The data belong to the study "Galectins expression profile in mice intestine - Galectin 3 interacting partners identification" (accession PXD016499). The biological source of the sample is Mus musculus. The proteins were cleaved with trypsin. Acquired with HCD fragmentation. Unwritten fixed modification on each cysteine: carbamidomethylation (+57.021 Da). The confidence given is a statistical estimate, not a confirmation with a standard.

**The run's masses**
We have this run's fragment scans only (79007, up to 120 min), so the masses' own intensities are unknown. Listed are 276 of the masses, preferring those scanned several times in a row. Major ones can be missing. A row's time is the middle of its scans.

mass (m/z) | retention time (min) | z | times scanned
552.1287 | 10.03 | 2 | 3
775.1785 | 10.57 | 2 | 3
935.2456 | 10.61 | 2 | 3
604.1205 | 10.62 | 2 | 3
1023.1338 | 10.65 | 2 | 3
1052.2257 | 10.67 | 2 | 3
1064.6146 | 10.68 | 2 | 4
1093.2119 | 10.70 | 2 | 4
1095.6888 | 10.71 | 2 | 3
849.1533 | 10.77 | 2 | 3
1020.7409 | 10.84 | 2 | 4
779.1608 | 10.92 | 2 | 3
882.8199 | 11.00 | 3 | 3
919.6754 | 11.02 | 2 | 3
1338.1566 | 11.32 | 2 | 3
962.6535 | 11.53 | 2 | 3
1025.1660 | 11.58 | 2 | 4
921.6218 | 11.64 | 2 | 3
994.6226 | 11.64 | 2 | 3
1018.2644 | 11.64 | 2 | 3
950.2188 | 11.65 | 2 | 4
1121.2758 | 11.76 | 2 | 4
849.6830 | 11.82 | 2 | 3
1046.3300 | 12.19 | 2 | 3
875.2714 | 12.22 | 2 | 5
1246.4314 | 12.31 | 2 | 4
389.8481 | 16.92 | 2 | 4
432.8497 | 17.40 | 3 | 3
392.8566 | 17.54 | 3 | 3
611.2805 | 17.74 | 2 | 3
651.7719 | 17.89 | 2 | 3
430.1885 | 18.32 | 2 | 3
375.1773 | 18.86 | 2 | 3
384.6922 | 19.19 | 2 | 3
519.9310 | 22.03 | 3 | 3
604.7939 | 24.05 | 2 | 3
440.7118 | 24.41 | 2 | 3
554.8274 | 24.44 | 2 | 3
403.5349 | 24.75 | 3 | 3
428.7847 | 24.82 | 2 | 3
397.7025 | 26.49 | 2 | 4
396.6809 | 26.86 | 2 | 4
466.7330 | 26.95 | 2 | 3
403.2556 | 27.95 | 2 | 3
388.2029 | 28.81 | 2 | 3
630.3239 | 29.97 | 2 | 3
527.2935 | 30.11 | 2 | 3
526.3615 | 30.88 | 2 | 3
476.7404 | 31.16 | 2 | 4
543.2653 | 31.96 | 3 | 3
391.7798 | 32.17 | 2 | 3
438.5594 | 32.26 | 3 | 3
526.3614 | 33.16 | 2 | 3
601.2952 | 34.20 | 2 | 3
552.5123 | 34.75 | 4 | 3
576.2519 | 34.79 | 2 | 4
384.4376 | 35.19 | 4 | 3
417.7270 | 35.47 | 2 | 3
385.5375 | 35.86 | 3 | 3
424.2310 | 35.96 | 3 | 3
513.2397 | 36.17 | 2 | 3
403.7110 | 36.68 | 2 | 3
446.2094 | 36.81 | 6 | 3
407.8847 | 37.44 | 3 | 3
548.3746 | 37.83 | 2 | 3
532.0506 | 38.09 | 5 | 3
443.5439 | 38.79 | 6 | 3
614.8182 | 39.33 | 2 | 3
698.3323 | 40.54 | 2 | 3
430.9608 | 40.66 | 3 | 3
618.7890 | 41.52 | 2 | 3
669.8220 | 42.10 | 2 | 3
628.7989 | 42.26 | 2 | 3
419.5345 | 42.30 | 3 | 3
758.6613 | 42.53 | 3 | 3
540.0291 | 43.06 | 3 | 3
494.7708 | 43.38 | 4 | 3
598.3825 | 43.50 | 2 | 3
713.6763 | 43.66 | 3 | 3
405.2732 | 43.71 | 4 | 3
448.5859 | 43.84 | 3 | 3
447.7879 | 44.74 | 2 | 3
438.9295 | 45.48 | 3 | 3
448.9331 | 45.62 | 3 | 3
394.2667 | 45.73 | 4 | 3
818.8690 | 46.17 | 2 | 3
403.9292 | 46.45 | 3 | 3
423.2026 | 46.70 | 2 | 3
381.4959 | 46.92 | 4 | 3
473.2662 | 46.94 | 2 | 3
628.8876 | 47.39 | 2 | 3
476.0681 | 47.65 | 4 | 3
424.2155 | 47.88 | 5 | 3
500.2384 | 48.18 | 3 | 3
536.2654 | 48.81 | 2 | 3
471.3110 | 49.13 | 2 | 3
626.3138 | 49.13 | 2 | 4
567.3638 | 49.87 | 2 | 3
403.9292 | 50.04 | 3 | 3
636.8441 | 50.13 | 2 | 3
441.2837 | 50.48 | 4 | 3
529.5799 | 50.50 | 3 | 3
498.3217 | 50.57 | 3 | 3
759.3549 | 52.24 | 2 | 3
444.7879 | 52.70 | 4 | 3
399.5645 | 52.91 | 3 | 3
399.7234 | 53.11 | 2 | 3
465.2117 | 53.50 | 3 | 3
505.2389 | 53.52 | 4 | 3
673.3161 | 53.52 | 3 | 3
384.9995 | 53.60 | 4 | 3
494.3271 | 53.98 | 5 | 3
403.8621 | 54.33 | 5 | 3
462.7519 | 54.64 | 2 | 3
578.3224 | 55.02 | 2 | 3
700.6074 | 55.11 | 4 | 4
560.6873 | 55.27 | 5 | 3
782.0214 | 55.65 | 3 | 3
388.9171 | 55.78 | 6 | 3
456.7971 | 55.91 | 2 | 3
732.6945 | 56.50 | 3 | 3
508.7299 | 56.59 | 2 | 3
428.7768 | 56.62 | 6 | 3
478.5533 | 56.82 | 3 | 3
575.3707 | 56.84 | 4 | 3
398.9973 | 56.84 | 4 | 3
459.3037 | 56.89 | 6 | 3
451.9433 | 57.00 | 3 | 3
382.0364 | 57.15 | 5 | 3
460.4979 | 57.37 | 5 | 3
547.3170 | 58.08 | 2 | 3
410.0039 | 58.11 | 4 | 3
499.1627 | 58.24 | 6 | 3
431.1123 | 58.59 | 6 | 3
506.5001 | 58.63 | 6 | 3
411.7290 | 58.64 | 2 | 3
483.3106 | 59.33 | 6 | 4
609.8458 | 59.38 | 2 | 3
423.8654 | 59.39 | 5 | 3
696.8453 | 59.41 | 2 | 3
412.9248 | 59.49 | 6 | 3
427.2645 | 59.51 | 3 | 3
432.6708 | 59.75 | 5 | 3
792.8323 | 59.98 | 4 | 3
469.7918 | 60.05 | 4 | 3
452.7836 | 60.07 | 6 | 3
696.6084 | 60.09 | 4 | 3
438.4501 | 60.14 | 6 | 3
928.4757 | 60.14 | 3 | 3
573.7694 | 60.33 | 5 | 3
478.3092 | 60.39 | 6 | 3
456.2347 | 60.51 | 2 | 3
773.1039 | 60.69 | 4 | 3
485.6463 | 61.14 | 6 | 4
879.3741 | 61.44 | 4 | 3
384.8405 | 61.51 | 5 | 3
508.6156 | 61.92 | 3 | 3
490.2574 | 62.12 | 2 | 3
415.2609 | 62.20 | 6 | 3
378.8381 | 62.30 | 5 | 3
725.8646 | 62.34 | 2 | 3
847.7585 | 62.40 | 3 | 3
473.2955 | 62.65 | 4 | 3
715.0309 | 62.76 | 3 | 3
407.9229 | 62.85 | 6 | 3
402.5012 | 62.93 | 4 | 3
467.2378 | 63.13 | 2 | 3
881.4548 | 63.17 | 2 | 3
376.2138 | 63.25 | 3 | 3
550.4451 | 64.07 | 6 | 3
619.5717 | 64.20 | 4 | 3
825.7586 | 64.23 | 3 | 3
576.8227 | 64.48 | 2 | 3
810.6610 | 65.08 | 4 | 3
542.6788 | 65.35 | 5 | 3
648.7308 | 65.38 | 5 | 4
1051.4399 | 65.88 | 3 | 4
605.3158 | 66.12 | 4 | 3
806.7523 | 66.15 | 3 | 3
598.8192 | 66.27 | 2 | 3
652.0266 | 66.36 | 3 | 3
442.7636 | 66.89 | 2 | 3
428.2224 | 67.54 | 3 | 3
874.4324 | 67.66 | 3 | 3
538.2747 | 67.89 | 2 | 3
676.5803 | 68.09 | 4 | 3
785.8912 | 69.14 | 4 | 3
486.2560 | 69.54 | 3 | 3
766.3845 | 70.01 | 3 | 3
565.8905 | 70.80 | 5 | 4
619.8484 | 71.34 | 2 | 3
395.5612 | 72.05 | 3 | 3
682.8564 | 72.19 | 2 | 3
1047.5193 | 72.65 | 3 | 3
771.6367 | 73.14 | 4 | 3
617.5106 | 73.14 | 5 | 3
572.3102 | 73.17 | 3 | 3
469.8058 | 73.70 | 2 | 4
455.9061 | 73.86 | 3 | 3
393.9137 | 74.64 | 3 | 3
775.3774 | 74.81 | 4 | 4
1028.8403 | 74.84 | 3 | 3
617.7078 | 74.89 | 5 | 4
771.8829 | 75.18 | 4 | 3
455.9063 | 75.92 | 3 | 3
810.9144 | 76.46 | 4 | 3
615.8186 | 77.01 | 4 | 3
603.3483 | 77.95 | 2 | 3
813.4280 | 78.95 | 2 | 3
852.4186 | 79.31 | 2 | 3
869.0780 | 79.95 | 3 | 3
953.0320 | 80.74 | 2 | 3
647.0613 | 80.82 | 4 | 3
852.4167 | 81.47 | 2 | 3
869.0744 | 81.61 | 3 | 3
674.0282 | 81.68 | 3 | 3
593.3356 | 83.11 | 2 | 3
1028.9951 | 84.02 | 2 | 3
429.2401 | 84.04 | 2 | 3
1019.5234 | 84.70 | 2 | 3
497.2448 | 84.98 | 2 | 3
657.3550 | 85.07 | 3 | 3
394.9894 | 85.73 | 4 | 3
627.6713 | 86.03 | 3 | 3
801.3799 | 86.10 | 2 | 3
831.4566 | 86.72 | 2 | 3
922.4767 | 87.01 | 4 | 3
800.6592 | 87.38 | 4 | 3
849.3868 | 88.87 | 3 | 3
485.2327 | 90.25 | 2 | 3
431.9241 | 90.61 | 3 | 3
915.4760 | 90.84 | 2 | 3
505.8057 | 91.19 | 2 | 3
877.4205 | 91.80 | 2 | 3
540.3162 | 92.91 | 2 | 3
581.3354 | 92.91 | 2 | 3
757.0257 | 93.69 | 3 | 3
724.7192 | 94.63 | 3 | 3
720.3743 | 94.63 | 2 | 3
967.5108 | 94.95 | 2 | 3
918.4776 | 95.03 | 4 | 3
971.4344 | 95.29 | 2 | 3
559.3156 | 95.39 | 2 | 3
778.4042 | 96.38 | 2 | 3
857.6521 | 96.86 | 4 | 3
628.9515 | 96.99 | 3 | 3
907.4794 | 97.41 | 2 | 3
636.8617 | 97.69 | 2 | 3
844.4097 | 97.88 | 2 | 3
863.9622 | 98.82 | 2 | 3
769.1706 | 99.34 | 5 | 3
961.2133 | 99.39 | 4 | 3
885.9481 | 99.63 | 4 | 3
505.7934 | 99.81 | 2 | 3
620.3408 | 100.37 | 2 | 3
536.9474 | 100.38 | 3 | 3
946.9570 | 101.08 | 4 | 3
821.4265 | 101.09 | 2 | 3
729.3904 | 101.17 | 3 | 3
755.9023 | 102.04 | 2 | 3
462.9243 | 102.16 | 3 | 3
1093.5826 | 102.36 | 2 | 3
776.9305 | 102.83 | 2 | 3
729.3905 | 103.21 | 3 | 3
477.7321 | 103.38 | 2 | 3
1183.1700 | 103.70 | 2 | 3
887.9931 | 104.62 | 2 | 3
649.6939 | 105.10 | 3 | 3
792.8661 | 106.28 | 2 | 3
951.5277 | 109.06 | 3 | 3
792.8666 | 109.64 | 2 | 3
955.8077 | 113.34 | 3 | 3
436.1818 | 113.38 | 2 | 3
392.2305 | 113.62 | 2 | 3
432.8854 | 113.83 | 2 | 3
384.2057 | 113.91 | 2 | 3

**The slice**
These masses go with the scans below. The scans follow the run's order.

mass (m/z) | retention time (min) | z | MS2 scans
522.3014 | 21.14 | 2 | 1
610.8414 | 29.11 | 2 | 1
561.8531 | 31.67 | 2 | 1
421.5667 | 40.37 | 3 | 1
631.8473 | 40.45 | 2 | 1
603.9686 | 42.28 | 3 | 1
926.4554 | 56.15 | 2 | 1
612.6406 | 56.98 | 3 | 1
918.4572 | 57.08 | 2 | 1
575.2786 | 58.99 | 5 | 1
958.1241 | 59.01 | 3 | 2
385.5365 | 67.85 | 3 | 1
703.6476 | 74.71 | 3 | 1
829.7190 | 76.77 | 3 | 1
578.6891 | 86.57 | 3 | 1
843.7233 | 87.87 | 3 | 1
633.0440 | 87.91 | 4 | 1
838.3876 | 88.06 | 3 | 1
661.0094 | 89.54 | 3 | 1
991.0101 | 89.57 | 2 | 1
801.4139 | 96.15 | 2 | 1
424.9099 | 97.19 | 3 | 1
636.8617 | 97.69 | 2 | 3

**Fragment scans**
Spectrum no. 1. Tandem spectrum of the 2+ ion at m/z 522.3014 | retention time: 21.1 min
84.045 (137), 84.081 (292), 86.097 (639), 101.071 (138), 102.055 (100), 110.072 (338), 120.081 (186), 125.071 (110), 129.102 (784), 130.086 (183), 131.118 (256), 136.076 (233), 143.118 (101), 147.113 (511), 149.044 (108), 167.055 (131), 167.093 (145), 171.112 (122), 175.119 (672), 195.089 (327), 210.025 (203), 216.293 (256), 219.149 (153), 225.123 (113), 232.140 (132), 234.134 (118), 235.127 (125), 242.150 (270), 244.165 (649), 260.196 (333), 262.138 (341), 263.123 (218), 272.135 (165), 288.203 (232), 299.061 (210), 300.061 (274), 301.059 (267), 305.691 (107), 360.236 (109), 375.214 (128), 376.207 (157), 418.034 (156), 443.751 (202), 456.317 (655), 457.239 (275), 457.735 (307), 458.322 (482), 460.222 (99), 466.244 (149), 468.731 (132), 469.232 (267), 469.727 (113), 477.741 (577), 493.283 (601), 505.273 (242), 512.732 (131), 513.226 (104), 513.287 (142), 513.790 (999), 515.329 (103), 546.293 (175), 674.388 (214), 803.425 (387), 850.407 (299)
Call: RDKELGLGR
Confidence in the match: fairly confident
Close rivals: none
Annotation: 84.045 imm E-H2O, 84.081 imm K-NH3, 86.097 imm L/I, 102.055 imm E, 175.119 y1, 232.140 y2, 272.135 b2, 513.287 p-H2O 2+, 513.790 p-NH3 2+, 515.329 y5

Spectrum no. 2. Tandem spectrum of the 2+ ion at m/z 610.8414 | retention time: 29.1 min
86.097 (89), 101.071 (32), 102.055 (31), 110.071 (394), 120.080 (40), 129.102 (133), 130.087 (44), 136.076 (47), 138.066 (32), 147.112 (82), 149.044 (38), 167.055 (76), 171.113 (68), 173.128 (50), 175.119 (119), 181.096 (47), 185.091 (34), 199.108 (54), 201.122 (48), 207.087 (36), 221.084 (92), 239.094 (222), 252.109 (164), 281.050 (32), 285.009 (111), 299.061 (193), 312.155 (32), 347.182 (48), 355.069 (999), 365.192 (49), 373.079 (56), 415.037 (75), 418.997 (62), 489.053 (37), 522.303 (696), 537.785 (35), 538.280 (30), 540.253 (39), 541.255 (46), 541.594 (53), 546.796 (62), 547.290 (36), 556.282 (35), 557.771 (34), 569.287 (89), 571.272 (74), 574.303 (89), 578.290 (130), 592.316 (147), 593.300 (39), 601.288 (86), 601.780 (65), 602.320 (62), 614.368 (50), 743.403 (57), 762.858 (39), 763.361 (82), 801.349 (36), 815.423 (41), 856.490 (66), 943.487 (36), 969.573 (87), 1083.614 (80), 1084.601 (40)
Call: HNLIEVRPDK
Confidence in the match: confident
Close rivals: none
Annotation: 86.097 imm L/I, 102.055 imm E, 110.071 imm H, 129.102 y1-H2O, 130.087 y1-NH3, 147.112 y1, 252.109 b2, 347.182 b3-H2O, 365.192 b3, 537.785 b9 2+, 743.403 y6, 856.490 y7, 969.573 y8, 1083.614 y9

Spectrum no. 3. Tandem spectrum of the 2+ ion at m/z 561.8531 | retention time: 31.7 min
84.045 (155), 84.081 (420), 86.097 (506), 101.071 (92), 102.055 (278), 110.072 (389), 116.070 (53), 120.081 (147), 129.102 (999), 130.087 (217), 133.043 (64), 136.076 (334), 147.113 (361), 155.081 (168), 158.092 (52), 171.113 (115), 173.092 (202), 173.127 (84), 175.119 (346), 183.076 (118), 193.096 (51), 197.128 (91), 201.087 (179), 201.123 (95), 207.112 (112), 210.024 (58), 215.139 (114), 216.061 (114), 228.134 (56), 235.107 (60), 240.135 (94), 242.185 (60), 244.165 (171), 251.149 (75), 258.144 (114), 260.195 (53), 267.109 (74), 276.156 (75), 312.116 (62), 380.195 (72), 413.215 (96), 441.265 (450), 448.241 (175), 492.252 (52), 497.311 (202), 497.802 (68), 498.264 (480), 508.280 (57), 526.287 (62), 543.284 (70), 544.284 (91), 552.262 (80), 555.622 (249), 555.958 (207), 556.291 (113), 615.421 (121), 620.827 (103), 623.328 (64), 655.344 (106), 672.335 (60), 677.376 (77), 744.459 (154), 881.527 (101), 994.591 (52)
Call: KLHELIITR
Confidence in the match: confident
Close rivals: none
Annotation: 84.045 imm E-H2O, 84.081 imm K-NH3, 86.097 imm L/I, 102.055 imm E, 110.072 imm H, 158.092 y1-NH3, 175.119 y1, 242.185 b2, 441.265 y7 2+, 497.802 y8 2+, 508.280 b4, 615.421 y5, 744.459 y6, 881.527 y7, 994.591 y8

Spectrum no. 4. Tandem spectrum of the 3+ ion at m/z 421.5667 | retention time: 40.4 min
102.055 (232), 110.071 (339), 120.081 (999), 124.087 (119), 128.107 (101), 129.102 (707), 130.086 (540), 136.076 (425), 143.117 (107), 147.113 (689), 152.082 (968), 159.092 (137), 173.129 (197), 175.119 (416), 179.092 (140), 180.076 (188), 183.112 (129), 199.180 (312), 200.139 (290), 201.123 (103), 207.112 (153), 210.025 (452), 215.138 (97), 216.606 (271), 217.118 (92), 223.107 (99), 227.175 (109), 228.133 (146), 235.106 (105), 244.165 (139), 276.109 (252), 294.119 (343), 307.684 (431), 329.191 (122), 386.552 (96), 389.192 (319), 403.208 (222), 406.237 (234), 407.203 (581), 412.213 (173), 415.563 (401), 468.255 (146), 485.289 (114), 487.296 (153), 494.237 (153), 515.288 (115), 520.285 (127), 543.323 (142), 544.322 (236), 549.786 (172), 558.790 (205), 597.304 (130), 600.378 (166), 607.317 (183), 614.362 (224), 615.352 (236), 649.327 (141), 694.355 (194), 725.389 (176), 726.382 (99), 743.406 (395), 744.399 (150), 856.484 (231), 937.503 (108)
Against scan 2, this peptide measures about 42.01 Da heavier. Shared peaks include scan 2's y1, y6 and y7. Shifted by that mass, divided by the ion's charge: that scan's b2 to 294.119, b3 to 407.203, b9 2+ to 558.790.
Call: (ac)-HNLIEVRPDK
Confidence in the match: fairly confident
Close rivals: none
Annotation: 102.055 imm E, 110.071 imm H, 129.102 y1-H2O, 130.086 y1-NH3, 147.113 y1, 152.082 a1, 180.076 b1, 199.180 LI-CO internal, 200.139 NL-CO internal, 227.175 LI internal, 228.133 NL internal, 276.109 b2-H2O, 294.119 b2, 307.684 y5 2+, 389.192 b3-H2O, 407.203 b3, 415.563 p-H2O 3+, 468.255 VRPD internal, 485.289 y8 2+, 515.288 y4, 520.285 b4, 549.786 b9-H2O 2+, 558.790 b9 2+, 614.362 y5, 649.327 b5, 725.389 y6-H2O, 726.382 y6-NH3, 743.406 y6, 856.484 y7

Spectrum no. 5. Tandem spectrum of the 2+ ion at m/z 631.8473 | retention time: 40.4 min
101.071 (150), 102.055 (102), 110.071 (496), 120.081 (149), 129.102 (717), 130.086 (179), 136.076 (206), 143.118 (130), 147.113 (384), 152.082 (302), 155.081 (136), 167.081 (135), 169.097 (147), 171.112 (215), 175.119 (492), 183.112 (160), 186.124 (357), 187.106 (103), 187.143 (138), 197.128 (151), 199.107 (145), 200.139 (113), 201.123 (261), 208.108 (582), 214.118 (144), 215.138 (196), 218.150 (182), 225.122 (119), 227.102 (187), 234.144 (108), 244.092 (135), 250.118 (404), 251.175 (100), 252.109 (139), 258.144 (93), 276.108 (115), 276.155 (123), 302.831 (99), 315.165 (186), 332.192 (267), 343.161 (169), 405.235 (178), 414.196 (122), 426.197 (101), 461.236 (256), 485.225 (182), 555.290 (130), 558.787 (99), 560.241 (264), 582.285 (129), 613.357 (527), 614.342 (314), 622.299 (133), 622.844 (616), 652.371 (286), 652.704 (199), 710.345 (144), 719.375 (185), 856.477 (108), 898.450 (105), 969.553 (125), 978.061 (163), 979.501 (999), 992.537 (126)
Call: no reliable match

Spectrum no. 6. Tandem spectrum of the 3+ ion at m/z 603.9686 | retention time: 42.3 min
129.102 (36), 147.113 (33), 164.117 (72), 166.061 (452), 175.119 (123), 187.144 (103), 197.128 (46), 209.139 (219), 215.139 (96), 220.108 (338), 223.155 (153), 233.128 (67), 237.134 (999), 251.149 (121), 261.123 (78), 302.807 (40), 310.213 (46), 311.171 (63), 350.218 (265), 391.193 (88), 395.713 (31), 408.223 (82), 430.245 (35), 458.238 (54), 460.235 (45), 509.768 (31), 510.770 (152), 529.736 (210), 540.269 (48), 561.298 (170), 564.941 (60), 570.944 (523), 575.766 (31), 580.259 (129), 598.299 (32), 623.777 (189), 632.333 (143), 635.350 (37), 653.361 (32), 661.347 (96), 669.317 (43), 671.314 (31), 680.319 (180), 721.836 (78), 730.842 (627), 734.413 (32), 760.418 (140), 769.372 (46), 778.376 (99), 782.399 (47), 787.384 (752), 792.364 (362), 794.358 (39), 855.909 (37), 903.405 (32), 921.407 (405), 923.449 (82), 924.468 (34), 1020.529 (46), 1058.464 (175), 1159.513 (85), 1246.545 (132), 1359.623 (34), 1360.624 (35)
Call: VHITLSTHECAGLSER
Confidence in the match: confident
Close rivals: none
Annotation: 175.119 y1, 187.144 IT-CO internal, 197.128 IT-H2O internal, 209.139 a2, 215.139 IT internal, 223.155 HI-CO internal, 237.134 b2, 251.149 HI internal, 350.218 b3, 391.193 y3, 509.768 b9 2+, 529.736 y9 2+, 561.298 y5, 570.944 y15 3+, 580.259 y10 2+, 623.777 y11 2+, 632.333 y6, 671.314 y12-H2O 2+, 680.319 y12 2+, 721.836 y13-H2O 2+, 730.842 y13 2+, 734.413 b7-H2O, 778.376 y14-H2O 2+, 787.384 y14 2+, 792.364 y7, 855.909 y15 2+, 921.407 y8, 1058.464 y9, 1159.513 y10, 1246.545 y11, 1359.623 y12, 1360.624 y12 isotope

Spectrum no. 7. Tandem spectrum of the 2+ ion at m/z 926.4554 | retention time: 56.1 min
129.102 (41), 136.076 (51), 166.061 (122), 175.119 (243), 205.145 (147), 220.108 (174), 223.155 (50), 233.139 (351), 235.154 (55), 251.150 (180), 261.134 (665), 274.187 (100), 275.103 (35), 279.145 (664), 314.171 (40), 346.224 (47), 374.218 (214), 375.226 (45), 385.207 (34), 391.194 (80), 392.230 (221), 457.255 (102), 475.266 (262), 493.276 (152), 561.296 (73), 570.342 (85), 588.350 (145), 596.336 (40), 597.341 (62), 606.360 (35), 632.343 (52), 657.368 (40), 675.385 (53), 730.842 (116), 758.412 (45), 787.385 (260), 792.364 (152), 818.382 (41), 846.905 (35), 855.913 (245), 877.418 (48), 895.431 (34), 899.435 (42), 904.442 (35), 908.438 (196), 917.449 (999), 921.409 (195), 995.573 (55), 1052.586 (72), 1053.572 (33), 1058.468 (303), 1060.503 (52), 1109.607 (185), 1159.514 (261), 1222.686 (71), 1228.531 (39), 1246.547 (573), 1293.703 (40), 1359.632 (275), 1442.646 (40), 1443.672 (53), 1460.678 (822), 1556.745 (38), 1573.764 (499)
Compared with scan 6, the neutral mass is about 42.01 Da heavier. Recurring here: scan 6's y8, y9, y10, y11, y12, y13 2+, y14 2+ and y15 2+. Shifted by that mass: that scan's b2 to 279.145, b3 to 392.230.
Call: (ac)-VHITLSTHECAGLSER
Confidence in the match: fairly confident
Close rivals: none
Annotation: 175.119 y1, 251.150 a2, 261.134 b2-H2O, 279.145 b2, 374.218 b3-H2O, 391.194 y3, 392.230 b3, 475.266 b4-H2O, 493.276 b4, 561.296 y5, 588.350 b5-H2O, 606.360 b5, 675.385 b6-H2O, 730.842 y13 2+, 787.385 y14 2+, 792.364 y7, 846.905 y15-H2O 2+, 855.913 y15 2+, 917.449 p-H2O 2+, 921.409 y8, 1058.468 y9, 1159.514 y10, 1228.531 y11-H2O, 1246.547 y11, 1359.632 y12, 1460.678 y13, 1556.745 y14-NH3, 1573.764 y14

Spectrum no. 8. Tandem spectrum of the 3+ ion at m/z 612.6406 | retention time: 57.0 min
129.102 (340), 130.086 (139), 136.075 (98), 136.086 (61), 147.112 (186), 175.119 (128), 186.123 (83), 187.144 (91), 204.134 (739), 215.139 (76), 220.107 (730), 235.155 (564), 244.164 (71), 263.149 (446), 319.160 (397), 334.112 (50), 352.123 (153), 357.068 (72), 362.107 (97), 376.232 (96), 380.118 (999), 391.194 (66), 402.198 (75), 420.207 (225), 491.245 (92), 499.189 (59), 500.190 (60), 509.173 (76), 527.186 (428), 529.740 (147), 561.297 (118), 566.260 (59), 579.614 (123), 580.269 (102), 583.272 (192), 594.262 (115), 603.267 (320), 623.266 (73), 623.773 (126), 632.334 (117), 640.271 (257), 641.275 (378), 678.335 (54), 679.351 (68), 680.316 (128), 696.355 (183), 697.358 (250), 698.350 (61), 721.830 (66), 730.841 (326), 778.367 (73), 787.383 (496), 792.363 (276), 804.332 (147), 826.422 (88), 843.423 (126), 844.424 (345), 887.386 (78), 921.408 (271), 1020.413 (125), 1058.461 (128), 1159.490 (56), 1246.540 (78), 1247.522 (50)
Compared with scan 6, the neutral mass is about 26.02 Da heavier. The peaks in common include that scan's y8, y9, y9 2+, y11, y11 2+, y12 2+, y13 2+ and y14 2+. Moved by the same mass: that scan's b2 to 263.149, b3 to 376.232.
Call: (+26)-VHITLSTHECAGLSER
Confidence in the match: leaning
Close rivals: none
Annotation: 175.119 y1, 235.155 a2, 263.149 b2, 376.232 b3, 391.194 y3, 529.740 y9 2+, 561.297 y5, 623.773 y11 2+, 632.334 y6, 680.316 y12 2+, 721.830 y13-H2O 2+, 730.841 y13 2+, 778.367 y14-H2O 2+, 787.383 y14 2+, 792.363 y7, 921.408 y8, 1058.461 y9, 1246.540 y11

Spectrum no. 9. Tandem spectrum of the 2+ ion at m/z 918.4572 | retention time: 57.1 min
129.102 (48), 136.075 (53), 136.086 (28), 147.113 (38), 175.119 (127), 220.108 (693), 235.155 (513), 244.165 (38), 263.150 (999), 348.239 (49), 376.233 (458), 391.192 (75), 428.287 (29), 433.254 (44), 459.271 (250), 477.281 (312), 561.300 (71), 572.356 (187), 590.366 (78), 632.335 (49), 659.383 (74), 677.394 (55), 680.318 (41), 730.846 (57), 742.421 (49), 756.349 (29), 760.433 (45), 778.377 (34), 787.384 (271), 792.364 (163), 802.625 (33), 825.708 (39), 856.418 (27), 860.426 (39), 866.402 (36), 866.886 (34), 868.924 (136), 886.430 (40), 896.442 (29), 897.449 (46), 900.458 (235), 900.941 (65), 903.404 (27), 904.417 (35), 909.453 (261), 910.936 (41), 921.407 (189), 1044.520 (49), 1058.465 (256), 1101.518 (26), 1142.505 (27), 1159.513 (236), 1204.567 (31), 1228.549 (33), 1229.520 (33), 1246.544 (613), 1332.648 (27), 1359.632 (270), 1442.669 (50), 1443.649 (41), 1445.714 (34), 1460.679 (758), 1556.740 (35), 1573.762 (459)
Relative to scan 6, this peptide measures about 26.02 Da heavier. The peaks in common include scan 6's y8, y9, y10, y11, y12, y12 2+, y13 2+ and y14 2+. Shifted by that mass: that scan's b2 to 263.150, b3 to 376.233.
Call: (+26)-VHITLSTHECAGLSER
Confidence in the match: leaning
Close rivals: none
Annotation: 175.119 y1, 235.155 a2, 263.150 b2, 348.239 a3, 376.233 b3, 391.192 y3, 459.271 b4-H2O, 477.281 b4, 561.300 y5, 572.356 b5-H2O, 590.366 b5, 632.335 y6, 659.383 b6-H2O, 677.394 b6, 680.318 y12 2+, 730.846 y13 2+, 760.433 b7-H2O, 778.377 y14-H2O 2+, 787.384 y14 2+, 792.364 y7, 903.404 y8-H2O, 909.453 p-H2O 2+, 921.407 y8, 1058.465 y9, 1159.513 y10, 1204.567 b10, 1229.520 y11-NH3, 1246.544 y11, 1359.632 y12, 1442.669 y13-H2O, 1443.649 y13-NH3, 1445.714 b13, 1460.679 y13, 1556.740 y14-NH3, 1573.762 y14

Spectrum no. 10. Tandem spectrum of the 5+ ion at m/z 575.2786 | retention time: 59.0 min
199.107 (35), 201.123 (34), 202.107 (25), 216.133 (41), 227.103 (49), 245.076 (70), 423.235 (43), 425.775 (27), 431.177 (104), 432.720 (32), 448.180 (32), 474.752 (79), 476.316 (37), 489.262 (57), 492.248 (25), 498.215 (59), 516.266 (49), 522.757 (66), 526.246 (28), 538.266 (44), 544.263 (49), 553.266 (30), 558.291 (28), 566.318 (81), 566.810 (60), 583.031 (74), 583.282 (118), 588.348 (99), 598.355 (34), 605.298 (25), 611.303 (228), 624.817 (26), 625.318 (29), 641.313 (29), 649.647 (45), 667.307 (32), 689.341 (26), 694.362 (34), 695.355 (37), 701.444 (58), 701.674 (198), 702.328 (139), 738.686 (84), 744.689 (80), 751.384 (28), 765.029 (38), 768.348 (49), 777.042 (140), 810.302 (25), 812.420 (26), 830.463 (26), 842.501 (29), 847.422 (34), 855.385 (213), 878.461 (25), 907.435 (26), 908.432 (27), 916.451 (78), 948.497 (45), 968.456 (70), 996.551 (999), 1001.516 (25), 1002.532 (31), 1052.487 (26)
Call: SVEDLPEGVDPSRKEEHLSTEDFTR
Confidence in the match: confident
Close rivals: none
Annotation: 423.235 y3, 431.177 b4, 516.266 a5, 526.246 b5-H2O, 538.266 y4, 544.263 b5, 553.266 y9 2+, 611.303 y15 3+, 641.313 b6, 649.647 y16 3+, 667.307 y5, 701.674 y18 3+, 744.689 y19 3+, 768.348 y6, 777.042 y20 3+, 855.385 y7, 908.432 b9-H2O, 916.451 y15 2+

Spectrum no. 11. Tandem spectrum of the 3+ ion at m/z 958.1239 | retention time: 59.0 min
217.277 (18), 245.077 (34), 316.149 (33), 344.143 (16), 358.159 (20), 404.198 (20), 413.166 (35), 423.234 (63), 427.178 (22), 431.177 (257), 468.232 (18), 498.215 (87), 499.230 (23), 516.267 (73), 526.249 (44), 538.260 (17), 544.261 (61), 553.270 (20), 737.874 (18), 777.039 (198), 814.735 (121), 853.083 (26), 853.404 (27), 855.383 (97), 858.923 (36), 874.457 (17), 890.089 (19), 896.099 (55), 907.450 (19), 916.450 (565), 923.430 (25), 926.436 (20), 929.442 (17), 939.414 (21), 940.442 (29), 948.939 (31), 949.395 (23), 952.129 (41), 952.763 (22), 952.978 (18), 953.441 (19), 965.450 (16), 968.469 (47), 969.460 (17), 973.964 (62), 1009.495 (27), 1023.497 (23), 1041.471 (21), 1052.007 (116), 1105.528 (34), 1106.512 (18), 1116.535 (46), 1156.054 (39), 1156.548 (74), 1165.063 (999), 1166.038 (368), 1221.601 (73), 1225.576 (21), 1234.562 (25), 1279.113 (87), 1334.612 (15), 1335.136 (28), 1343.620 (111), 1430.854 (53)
Same neutral mass as scan 10, in a different charge state and at about the same time. Shared peaks include scan 10's b4, b5, y3, y4, y7, y9 2+ and y15 2+.
Call: SVEDLPEGVDPSRKEEHLSTEDFTR
Confidence in the match: confident
Close rivals: none
Annotation: 245.077 ED internal, 316.149 b3, 344.143 VED internal, 358.159 EDL internal, 413.166 b4-H2O, 423.234 y3, 431.177 b4, 516.267 a5, 526.249 b5-H2O, 538.260 y4, 544.261 b5, 553.270 y9 2+, 855.383 y7, 858.923 y14-H2O 2+, 907.450 y15-H2O 2+, 916.450 y15 2+, 926.436 b9, 952.129 p-H2O 3+, 965.450 y16-NH3 2+, 968.469 y8, 973.964 y16 2+, 1009.495 b18 2+, 1023.497 y17 2+, 1041.471 b10, 1052.007 y18 2+, 1105.528 y9, 1116.535 y19 2+, 1156.054 y20-H2O 2+, 1156.548 y20-NH3 2+, 1165.063 y20 2+, 1221.601 y21 2+, 1234.562 y10, 1279.113 y22 2+, 1343.620 y23 2+

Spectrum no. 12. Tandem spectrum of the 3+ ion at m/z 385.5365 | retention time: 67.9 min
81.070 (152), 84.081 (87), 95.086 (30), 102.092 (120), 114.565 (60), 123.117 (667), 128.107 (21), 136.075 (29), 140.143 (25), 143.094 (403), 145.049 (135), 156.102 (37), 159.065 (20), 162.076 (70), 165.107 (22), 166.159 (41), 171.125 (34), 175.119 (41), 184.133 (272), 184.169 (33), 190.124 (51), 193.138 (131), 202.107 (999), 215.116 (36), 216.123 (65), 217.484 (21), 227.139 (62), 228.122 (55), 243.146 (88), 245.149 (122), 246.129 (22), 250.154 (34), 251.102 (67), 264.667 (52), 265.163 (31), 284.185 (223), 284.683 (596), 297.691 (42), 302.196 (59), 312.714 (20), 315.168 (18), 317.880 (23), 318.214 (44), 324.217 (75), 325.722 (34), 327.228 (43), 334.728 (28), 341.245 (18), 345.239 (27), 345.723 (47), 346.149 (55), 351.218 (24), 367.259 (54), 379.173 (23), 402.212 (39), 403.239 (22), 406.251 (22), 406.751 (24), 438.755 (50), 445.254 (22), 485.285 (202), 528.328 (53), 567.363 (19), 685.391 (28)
Call: DYADVLFRR
Confidence in the match: fairly confident
Close rivals: none
Annotation: 136.075 imm Y, 175.119 y1, 251.102 a2, 345.723 y5 2+, 403.239 y6 2+, 438.755 y7 2+

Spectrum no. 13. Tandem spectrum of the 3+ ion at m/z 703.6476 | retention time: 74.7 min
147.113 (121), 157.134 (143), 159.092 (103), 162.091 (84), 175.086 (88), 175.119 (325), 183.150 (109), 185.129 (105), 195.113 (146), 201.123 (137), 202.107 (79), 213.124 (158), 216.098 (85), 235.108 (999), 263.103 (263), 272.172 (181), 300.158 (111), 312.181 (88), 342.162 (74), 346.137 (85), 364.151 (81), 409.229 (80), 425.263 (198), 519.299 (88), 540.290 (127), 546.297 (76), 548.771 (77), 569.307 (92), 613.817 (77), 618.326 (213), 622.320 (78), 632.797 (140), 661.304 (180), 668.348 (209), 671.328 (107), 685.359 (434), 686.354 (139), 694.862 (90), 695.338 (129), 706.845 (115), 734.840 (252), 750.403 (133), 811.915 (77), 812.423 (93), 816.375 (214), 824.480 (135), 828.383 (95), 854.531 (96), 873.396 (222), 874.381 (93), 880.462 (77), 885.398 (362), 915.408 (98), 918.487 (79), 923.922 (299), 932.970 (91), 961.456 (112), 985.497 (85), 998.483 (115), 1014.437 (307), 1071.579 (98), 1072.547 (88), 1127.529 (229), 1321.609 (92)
Call: DFTNYFGHLEGCGADLHR
Confidence in the match: confident
Close rivals: none
Annotation: 175.119 y1, 216.098 TN internal, 235.108 a2, 263.103 b2, 300.158 LEG internal, 312.181 y2, 346.137 b3-H2O, 364.151 b3, 425.263 y3, 540.290 y4, 632.797 y11 2+, 661.304 y12 2+, 668.348 y6, 734.840 y13 2+, 816.375 y14 2+, 828.383 y7, 873.396 y15 2+, 885.398 y8, 915.408 y16-NH3 2+, 923.922 y16 2+, 1014.437 y9, 1127.529 y10, 1321.609 y12

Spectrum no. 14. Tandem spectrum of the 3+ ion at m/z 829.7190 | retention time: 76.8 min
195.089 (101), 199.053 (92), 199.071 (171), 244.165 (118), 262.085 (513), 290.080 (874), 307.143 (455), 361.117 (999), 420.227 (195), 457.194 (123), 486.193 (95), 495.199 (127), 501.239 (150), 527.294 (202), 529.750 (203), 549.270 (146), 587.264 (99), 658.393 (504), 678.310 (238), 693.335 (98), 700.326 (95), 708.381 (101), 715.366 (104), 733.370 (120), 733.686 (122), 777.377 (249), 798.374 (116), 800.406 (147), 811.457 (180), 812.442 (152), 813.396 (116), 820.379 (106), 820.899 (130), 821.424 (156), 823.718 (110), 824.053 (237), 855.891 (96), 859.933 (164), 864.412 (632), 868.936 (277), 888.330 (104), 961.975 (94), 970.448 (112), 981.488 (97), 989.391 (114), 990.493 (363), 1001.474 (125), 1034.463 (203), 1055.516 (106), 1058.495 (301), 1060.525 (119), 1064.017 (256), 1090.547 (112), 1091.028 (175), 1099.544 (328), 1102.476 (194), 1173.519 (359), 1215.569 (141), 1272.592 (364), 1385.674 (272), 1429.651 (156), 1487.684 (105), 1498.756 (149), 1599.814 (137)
Call: CEAFGWHTIIVDGHSVEELCK
Confidence in the match: confident
Close rivals: none
Annotation: 195.089 GH internal, 262.085 a2, 290.080 b2, 307.143 y2, 361.117 b3, 420.227 y3, 486.193 b8-H2O 2+, 495.199 b8 2+, 501.239 y8 2+, 529.750 y9 2+, 549.270 y4, 587.264 y10 2+, 678.310 y5, 693.335 y12 2+, 777.377 y6, 800.406 y14 2+, 823.718 p-H2O 3+, 824.053 p-H2O 3+ isotope, 855.891 b15 2+, 859.933 y15-H2O 2+, 864.412 y7, 868.936 y15 2+, 961.975 y16 2+, 981.488 y17-H2O 2+, 989.391 b8, 990.493 y17 2+, 1001.474 y8, 1034.463 b18 2+, 1055.516 y18-NH3 2+, 1058.495 y9, 1064.017 y18 2+, 1099.544 y19 2+, 1102.476 b9, 1173.519 y10, 1215.569 b10, 1272.592 y11, 1385.674 y12, 1429.651 b12, 1498.756 y13, 1599.814 y14

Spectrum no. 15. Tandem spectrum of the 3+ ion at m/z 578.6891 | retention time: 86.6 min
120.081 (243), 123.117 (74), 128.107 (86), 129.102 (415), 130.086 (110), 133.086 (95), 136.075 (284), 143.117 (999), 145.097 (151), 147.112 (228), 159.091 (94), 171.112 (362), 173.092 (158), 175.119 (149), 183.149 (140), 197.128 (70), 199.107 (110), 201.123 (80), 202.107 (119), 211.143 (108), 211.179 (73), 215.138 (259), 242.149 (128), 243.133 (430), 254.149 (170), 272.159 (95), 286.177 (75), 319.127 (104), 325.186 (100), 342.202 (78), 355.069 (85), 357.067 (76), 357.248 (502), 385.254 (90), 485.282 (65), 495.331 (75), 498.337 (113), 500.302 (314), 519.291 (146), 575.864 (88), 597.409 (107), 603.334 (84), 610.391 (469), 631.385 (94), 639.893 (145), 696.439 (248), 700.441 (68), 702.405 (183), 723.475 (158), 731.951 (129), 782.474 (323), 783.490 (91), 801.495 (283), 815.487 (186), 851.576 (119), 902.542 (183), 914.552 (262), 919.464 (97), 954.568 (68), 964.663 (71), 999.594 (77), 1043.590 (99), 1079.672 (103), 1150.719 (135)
Call: GITALQADIKLPGVPIK
Confidence in the match: confident
Close rivals: none
Annotation: 129.102 y1-H2O, 130.086 y1-NH3, 143.117 a2, 145.097 TA-CO internal, 147.112 y1, 171.112 b2, 173.092 TA internal, 183.149 LP-CO internal, 197.128 VP internal, 211.143 LP internal, 215.138 IT internal, 242.149 LQ internal, 254.149 b3-H2O, 272.159 b3, 286.177 ITA internal, 325.186 b4-H2O, 357.248 y3, 575.864 y11 2+, 610.391 y6, 631.385 y12-NH3 2+, 639.893 y12 2+, 696.439 y13 2+, 723.475 y7, 731.951 y14 2+, 782.474 y15 2+, 851.576 y8, 964.663 y9, 1079.672 y10, 1150.719 y11
Probably co-isolated: GVPTGFVLPIR/2 at m/z 578.35, with 175.119 y1, 385.254 y3, 498.337 y4, 597.409 y5, 801.495 y7, 902.542 y8, 999.594 y9

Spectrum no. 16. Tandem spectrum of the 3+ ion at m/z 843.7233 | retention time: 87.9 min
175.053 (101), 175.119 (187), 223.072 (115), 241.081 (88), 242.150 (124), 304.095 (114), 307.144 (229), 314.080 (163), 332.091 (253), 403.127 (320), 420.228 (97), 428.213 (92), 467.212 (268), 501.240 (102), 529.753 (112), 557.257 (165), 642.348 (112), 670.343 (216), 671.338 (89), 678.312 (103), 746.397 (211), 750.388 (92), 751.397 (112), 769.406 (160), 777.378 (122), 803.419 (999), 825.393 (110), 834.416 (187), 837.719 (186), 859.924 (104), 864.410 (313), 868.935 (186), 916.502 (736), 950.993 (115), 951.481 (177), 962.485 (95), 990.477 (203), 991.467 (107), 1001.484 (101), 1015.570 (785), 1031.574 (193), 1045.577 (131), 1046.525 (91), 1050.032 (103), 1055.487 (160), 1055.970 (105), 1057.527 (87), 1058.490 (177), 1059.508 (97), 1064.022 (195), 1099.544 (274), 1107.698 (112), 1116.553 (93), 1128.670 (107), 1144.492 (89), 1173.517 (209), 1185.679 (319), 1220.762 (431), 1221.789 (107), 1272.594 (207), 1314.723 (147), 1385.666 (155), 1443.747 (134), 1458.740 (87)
Against scan 14, this peptide measures about 42.01 Da heavier. The peaks in common include that scan's y9 2+, y10, y11, y12, y15 2+, y17 2+, y18 2+ and y19 2+. Shifted by that mass, divided by the ion's charge: scan 14's b2 to 332.091, b3 to 403.127, b9 to 1144.492, b18 2+ to 1055.487.
Call: (ac)-CEAFGWHTIIVDGHSVEELCK
Confidence in the match: fairly confident
Close rivals: none
Annotation: 175.053 a1, 304.095 a2, 307.144 y2, 314.080 b2-H2O, 332.091 b2, 403.127 b3, 420.228 y3, 501.240 y8 2+, 529.753 y9 2+, 678.312 y5, 777.378 y6, 837.719 p-H2O 3+, 859.924 y15-H2O 2+, 864.410 y7, 868.935 y15 2+, 990.477 y17 2+, 1001.484 y8, 1055.487 b18 2+, 1058.490 y9, 1064.022 y18 2+, 1099.544 y19 2+, 1144.492 b9, 1173.517 y10, 1272.594 y11, 1385.666 y12

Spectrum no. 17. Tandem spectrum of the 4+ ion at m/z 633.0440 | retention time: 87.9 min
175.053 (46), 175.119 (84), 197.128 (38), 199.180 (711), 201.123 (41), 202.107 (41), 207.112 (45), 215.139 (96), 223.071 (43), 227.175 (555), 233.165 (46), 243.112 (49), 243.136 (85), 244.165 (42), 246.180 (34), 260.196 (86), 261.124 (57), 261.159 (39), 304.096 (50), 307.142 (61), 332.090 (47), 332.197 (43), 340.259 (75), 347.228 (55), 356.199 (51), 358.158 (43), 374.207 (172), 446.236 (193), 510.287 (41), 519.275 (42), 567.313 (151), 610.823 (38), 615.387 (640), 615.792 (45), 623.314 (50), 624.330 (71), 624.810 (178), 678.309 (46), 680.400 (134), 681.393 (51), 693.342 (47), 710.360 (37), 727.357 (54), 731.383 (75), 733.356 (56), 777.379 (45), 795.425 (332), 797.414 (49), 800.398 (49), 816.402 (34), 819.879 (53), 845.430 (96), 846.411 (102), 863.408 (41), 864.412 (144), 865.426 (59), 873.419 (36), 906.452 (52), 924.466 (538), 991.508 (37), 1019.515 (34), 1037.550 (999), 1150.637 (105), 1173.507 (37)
Call: (ac)-CEAFGWHTIIVDGHSVEELCK
Confidence in the match: doubtful
Close rivals: none
Annotation: 175.053 a1, 202.107 y3-NH3 2+, 304.096 a2, 307.142 y2, 332.090 b2, 678.309 y5, 693.342 y12 2+, 733.356 y19 3+, 777.379 y6, 800.398 y14 2+, 846.411 y7-H2O, 864.412 y7, 1173.507 y10

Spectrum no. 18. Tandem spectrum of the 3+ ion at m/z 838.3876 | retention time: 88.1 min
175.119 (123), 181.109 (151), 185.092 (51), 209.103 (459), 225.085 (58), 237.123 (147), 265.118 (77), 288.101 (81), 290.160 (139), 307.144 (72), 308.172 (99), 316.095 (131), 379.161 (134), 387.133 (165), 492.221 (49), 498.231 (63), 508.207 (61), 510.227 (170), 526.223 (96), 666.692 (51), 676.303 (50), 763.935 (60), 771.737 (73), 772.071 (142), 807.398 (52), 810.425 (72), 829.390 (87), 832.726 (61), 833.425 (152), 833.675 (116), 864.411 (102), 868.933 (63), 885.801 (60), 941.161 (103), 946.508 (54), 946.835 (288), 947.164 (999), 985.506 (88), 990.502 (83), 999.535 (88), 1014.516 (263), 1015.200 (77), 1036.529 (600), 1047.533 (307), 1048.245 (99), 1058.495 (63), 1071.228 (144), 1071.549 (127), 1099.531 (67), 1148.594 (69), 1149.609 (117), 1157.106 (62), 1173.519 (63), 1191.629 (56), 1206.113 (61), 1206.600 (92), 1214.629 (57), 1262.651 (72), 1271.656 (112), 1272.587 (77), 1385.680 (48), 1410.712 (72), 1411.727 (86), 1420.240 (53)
Call: (+26)-CEAFGWHTIIVDGHSVEELCK
Confidence in the match: tentative
Close rivals: none
Annotation: 288.101 a2, 307.144 y2, 316.095 b2, 387.133 b3, 508.207 b8 2+, 864.411 y7, 868.933 y15 2+, 1058.495 y9, 1099.531 y19 2+, 1173.519 y10, 1272.587 y11, 1385.680 y12

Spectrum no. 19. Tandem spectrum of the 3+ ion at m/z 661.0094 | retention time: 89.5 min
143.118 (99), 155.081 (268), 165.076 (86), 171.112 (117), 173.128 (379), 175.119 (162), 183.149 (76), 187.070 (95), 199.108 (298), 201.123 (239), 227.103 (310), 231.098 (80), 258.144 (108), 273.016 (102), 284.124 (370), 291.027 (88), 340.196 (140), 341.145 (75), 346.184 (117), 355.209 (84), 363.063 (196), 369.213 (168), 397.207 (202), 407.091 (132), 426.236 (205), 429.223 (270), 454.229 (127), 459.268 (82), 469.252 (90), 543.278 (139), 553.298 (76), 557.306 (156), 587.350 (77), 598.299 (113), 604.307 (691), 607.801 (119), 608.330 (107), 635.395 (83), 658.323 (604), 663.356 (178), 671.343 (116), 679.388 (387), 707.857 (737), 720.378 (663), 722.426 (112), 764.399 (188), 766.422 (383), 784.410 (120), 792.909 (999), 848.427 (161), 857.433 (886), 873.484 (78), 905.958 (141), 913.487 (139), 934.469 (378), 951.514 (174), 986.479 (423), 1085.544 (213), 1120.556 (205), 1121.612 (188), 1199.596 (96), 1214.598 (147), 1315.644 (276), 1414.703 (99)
Call: IGPEGLVTEVEHGGFLGNR
Confidence in the match: confident
Close rivals: none
Annotation: 143.118 a2, 155.081 GP internal, 171.112 b2, 173.128 VT-CO internal, 175.119 y1, 187.070 EG internal, 199.108 PE-CO internal, 201.123 VT internal, 227.103 PE internal, 231.098 TE internal, 284.124 GPE internal, 341.145 GPEG internal, 346.184 y3, 369.213 a4, 397.207 b4, 426.236 a5, 429.223 y8 2+, 454.229 b5, 459.268 y4, 543.278 y10 2+, 604.307 y17 3+, 607.801 y11 2+, 658.323 y12 2+, 663.356 y6, 707.857 y13 2+, 720.378 y7, 764.399 y14 2+, 792.909 y15 2+, 848.427 y16-H2O 2+, 857.433 y8, 905.958 y17 2+, 934.469 y18 2+, 986.479 y9, 1085.544 y10, 1214.598 y11, 1315.644 y12, 1414.703 y13

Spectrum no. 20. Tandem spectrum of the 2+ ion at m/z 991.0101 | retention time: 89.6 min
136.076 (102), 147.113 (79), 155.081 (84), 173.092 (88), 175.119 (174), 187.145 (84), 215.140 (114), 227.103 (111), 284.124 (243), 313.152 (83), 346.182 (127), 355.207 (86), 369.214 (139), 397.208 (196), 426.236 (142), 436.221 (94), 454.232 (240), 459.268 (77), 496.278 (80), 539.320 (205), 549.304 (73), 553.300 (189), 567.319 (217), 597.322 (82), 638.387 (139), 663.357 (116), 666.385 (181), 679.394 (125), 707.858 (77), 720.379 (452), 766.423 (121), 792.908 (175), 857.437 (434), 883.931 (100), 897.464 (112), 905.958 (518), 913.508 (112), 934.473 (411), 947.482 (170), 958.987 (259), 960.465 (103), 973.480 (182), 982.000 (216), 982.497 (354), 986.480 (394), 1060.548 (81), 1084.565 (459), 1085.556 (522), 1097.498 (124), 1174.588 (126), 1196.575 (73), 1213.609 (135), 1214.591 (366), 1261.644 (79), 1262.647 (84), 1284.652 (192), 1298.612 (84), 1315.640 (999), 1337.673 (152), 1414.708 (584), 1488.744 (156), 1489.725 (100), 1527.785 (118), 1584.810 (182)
Same neutral mass as scan 19, at another charge and at about the same time. Recurring here: that scan's y10, y11, y12, y13, y13 2+, y15 2+, y17 2+ and y18 2+.
Call: IGPEGLVTEVEHGGFLGNR
Confidence in the match: confident
Close rivals: none
Annotation: 155.081 GP internal, 175.119 y1, 227.103 PE internal, 284.124 GPE internal, 346.182 y3, 369.214 a4, 397.208 b4, 426.236 a5, 436.221 b5-H2O, 454.232 b5, 459.268 y4, 496.278 PEGLV internal, 539.320 a6, 549.304 b6-H2O, 567.319 b6, 597.322 PEGLVT internal, 638.387 a7, 663.357 y6, 666.385 b7, 707.858 y13 2+, 720.379 y7, 792.908 y15 2+, 857.437 y8, 905.958 y17 2+, 934.473 y18 2+, 982.000 p-H2O 2+, 982.497 p-NH3 2+, 986.480 y9, 1085.556 y10, 1196.575 y11-H2O, 1214.591 y11, 1261.644 b12, 1262.647 b12 isotope, 1298.612 y12-NH3, 1315.640 y12, 1414.708 y13, 1527.785 y14, 1584.810 y15

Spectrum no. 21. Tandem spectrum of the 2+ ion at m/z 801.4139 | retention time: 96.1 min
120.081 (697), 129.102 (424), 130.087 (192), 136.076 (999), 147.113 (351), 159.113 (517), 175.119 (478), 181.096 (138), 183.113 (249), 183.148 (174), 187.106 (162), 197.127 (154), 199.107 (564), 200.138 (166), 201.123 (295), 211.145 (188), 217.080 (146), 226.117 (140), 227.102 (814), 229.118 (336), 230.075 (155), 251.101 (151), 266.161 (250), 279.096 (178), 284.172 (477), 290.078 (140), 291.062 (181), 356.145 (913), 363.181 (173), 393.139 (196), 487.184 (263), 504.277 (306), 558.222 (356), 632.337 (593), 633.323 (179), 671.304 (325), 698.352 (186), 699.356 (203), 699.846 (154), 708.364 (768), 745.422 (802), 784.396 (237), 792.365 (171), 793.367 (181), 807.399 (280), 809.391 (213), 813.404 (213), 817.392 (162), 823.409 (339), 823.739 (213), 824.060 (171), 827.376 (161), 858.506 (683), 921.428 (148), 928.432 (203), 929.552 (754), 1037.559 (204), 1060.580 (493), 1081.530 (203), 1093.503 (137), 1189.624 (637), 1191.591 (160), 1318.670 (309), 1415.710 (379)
Call: SVPEEMALLQSLER
Confidence in the match: confident
Close rivals: none
Annotation: 159.113 a2, 175.119 y1, 187.106 b2, 356.145 PEE internal, 487.184 PEEM internal, 504.277 y4, 558.222 PEEMA internal, 632.337 y5, 671.304 PEEMAL internal, 699.356 y12-H2O 2+, 699.846 y12-NH3 2+, 708.364 y12 2+, 745.422 y6, 858.506 y7, 929.552 y8, 1060.580 y9, 1081.530 b10-NH3, 1189.624 y10, 1318.670 y11, 1415.710 y12

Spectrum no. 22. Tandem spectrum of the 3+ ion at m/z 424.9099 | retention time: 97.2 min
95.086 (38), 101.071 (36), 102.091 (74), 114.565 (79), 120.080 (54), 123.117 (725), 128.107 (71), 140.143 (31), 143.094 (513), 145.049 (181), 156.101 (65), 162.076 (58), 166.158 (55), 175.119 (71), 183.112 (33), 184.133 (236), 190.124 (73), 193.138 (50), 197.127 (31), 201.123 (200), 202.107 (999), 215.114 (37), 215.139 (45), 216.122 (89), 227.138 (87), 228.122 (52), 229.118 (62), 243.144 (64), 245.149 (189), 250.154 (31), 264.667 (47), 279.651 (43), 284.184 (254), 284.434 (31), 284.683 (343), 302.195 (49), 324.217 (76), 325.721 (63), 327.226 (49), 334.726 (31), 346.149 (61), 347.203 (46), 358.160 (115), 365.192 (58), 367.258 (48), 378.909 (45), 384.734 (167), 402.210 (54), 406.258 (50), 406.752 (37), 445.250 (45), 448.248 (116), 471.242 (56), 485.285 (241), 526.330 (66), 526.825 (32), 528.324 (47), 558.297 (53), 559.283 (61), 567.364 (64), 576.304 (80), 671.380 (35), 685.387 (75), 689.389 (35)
Call: DLELLIQTATR
Confidence in the match: fairly confident
Close rivals: none
Annotation: 101.071 imm Q, 175.119 y1, 201.123 a2, 229.118 b2, 279.651 y5-H2O 2+, 347.203 y3, 358.160 b3, 448.248 y4, 471.242 b4, 558.297 y5-H2O, 559.283 y5-NH3, 576.304 y5, 671.380 y6-H2O, 689.389 y6

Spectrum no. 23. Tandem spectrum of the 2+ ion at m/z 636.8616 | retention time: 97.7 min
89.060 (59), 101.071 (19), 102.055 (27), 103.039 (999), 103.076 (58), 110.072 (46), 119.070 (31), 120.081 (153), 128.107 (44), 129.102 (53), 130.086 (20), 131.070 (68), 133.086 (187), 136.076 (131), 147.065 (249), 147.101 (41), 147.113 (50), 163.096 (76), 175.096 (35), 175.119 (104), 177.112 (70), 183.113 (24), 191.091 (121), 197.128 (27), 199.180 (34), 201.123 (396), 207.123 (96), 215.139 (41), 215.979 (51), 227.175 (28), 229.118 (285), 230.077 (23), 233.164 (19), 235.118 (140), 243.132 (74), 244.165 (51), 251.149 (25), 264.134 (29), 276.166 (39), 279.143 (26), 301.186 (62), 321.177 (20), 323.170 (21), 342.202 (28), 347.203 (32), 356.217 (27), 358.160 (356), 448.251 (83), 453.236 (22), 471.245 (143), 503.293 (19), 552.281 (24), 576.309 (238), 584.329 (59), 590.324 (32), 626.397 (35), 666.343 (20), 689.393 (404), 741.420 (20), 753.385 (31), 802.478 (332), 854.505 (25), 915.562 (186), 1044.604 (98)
The same neutral mass as scan 22, in a different charge state and at about the same time. Shared peaks include scan 22's b2, b3, b4, y1, y3, y4, y5 and y6.
Call: DLELLIQTATR
Confidence in the match: confident
Close rivals: none
Annotation: 101.071 imm Q, 102.055 imm E, 175.119 y1, 199.180 LL-CO internal, 201.123 a2, 215.139 LE-CO internal, 227.175 LL internal, 229.118 b2, 243.132 LE internal, 276.166 y2, 347.203 y3, 356.217 LEL internal, 358.160 b3, 448.251 y4, 453.236 b4-H2O, 471.245 b4, 576.309 y5, 584.329 b5, 689.393 y6, 802.478 y7, 915.562 y8, 1044.604 y9

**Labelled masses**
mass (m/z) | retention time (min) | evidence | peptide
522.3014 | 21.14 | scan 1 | RDKELGLGR
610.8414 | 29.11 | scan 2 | HNLIEVRPDK
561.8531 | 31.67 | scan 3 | KLHELIITR
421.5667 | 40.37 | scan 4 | (ac)-HNLIEVRPDK
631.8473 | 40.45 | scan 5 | unassigned
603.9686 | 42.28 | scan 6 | VHITLSTHECAGLSER
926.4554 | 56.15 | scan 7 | (ac)-VHITLSTHECAGLSER
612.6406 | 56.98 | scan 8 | (+26)-VHITLSTHECAGLSER (uncertain)
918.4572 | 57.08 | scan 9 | (+26)-VHITLSTHECAGLSER (uncertain)
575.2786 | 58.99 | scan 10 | SVEDLPEGVDPSRKEEHLSTEDFTR
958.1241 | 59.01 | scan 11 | SVEDLPEGVDPSRKEEHLSTEDFTR
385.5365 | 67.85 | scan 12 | DYADVLFRR
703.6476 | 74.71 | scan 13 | DFTNYFGHLEGCGADLHR
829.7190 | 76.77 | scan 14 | CEAFGWHTIIVDGHSVEELCK
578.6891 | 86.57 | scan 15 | GITALQADIKLPGVPIK
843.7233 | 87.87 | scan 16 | (ac)-CEAFGWHTIIVDGHSVEELCK
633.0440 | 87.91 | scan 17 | (ac)-CEAFGWHTIIVDGHSVEELCK (only a guess)
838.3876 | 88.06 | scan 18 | (+26)-CEAFGWHTIIVDGHSVEELCK (only a guess)
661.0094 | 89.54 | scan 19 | IGPEGLVTEVEHGGFLGNR
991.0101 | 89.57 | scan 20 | IGPEGLVTEVEHGGFLGNR
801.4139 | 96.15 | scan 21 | SVPEEMALLQSLER
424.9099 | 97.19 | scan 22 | DLELLIQTATR
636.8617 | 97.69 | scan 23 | DLELLIQTATR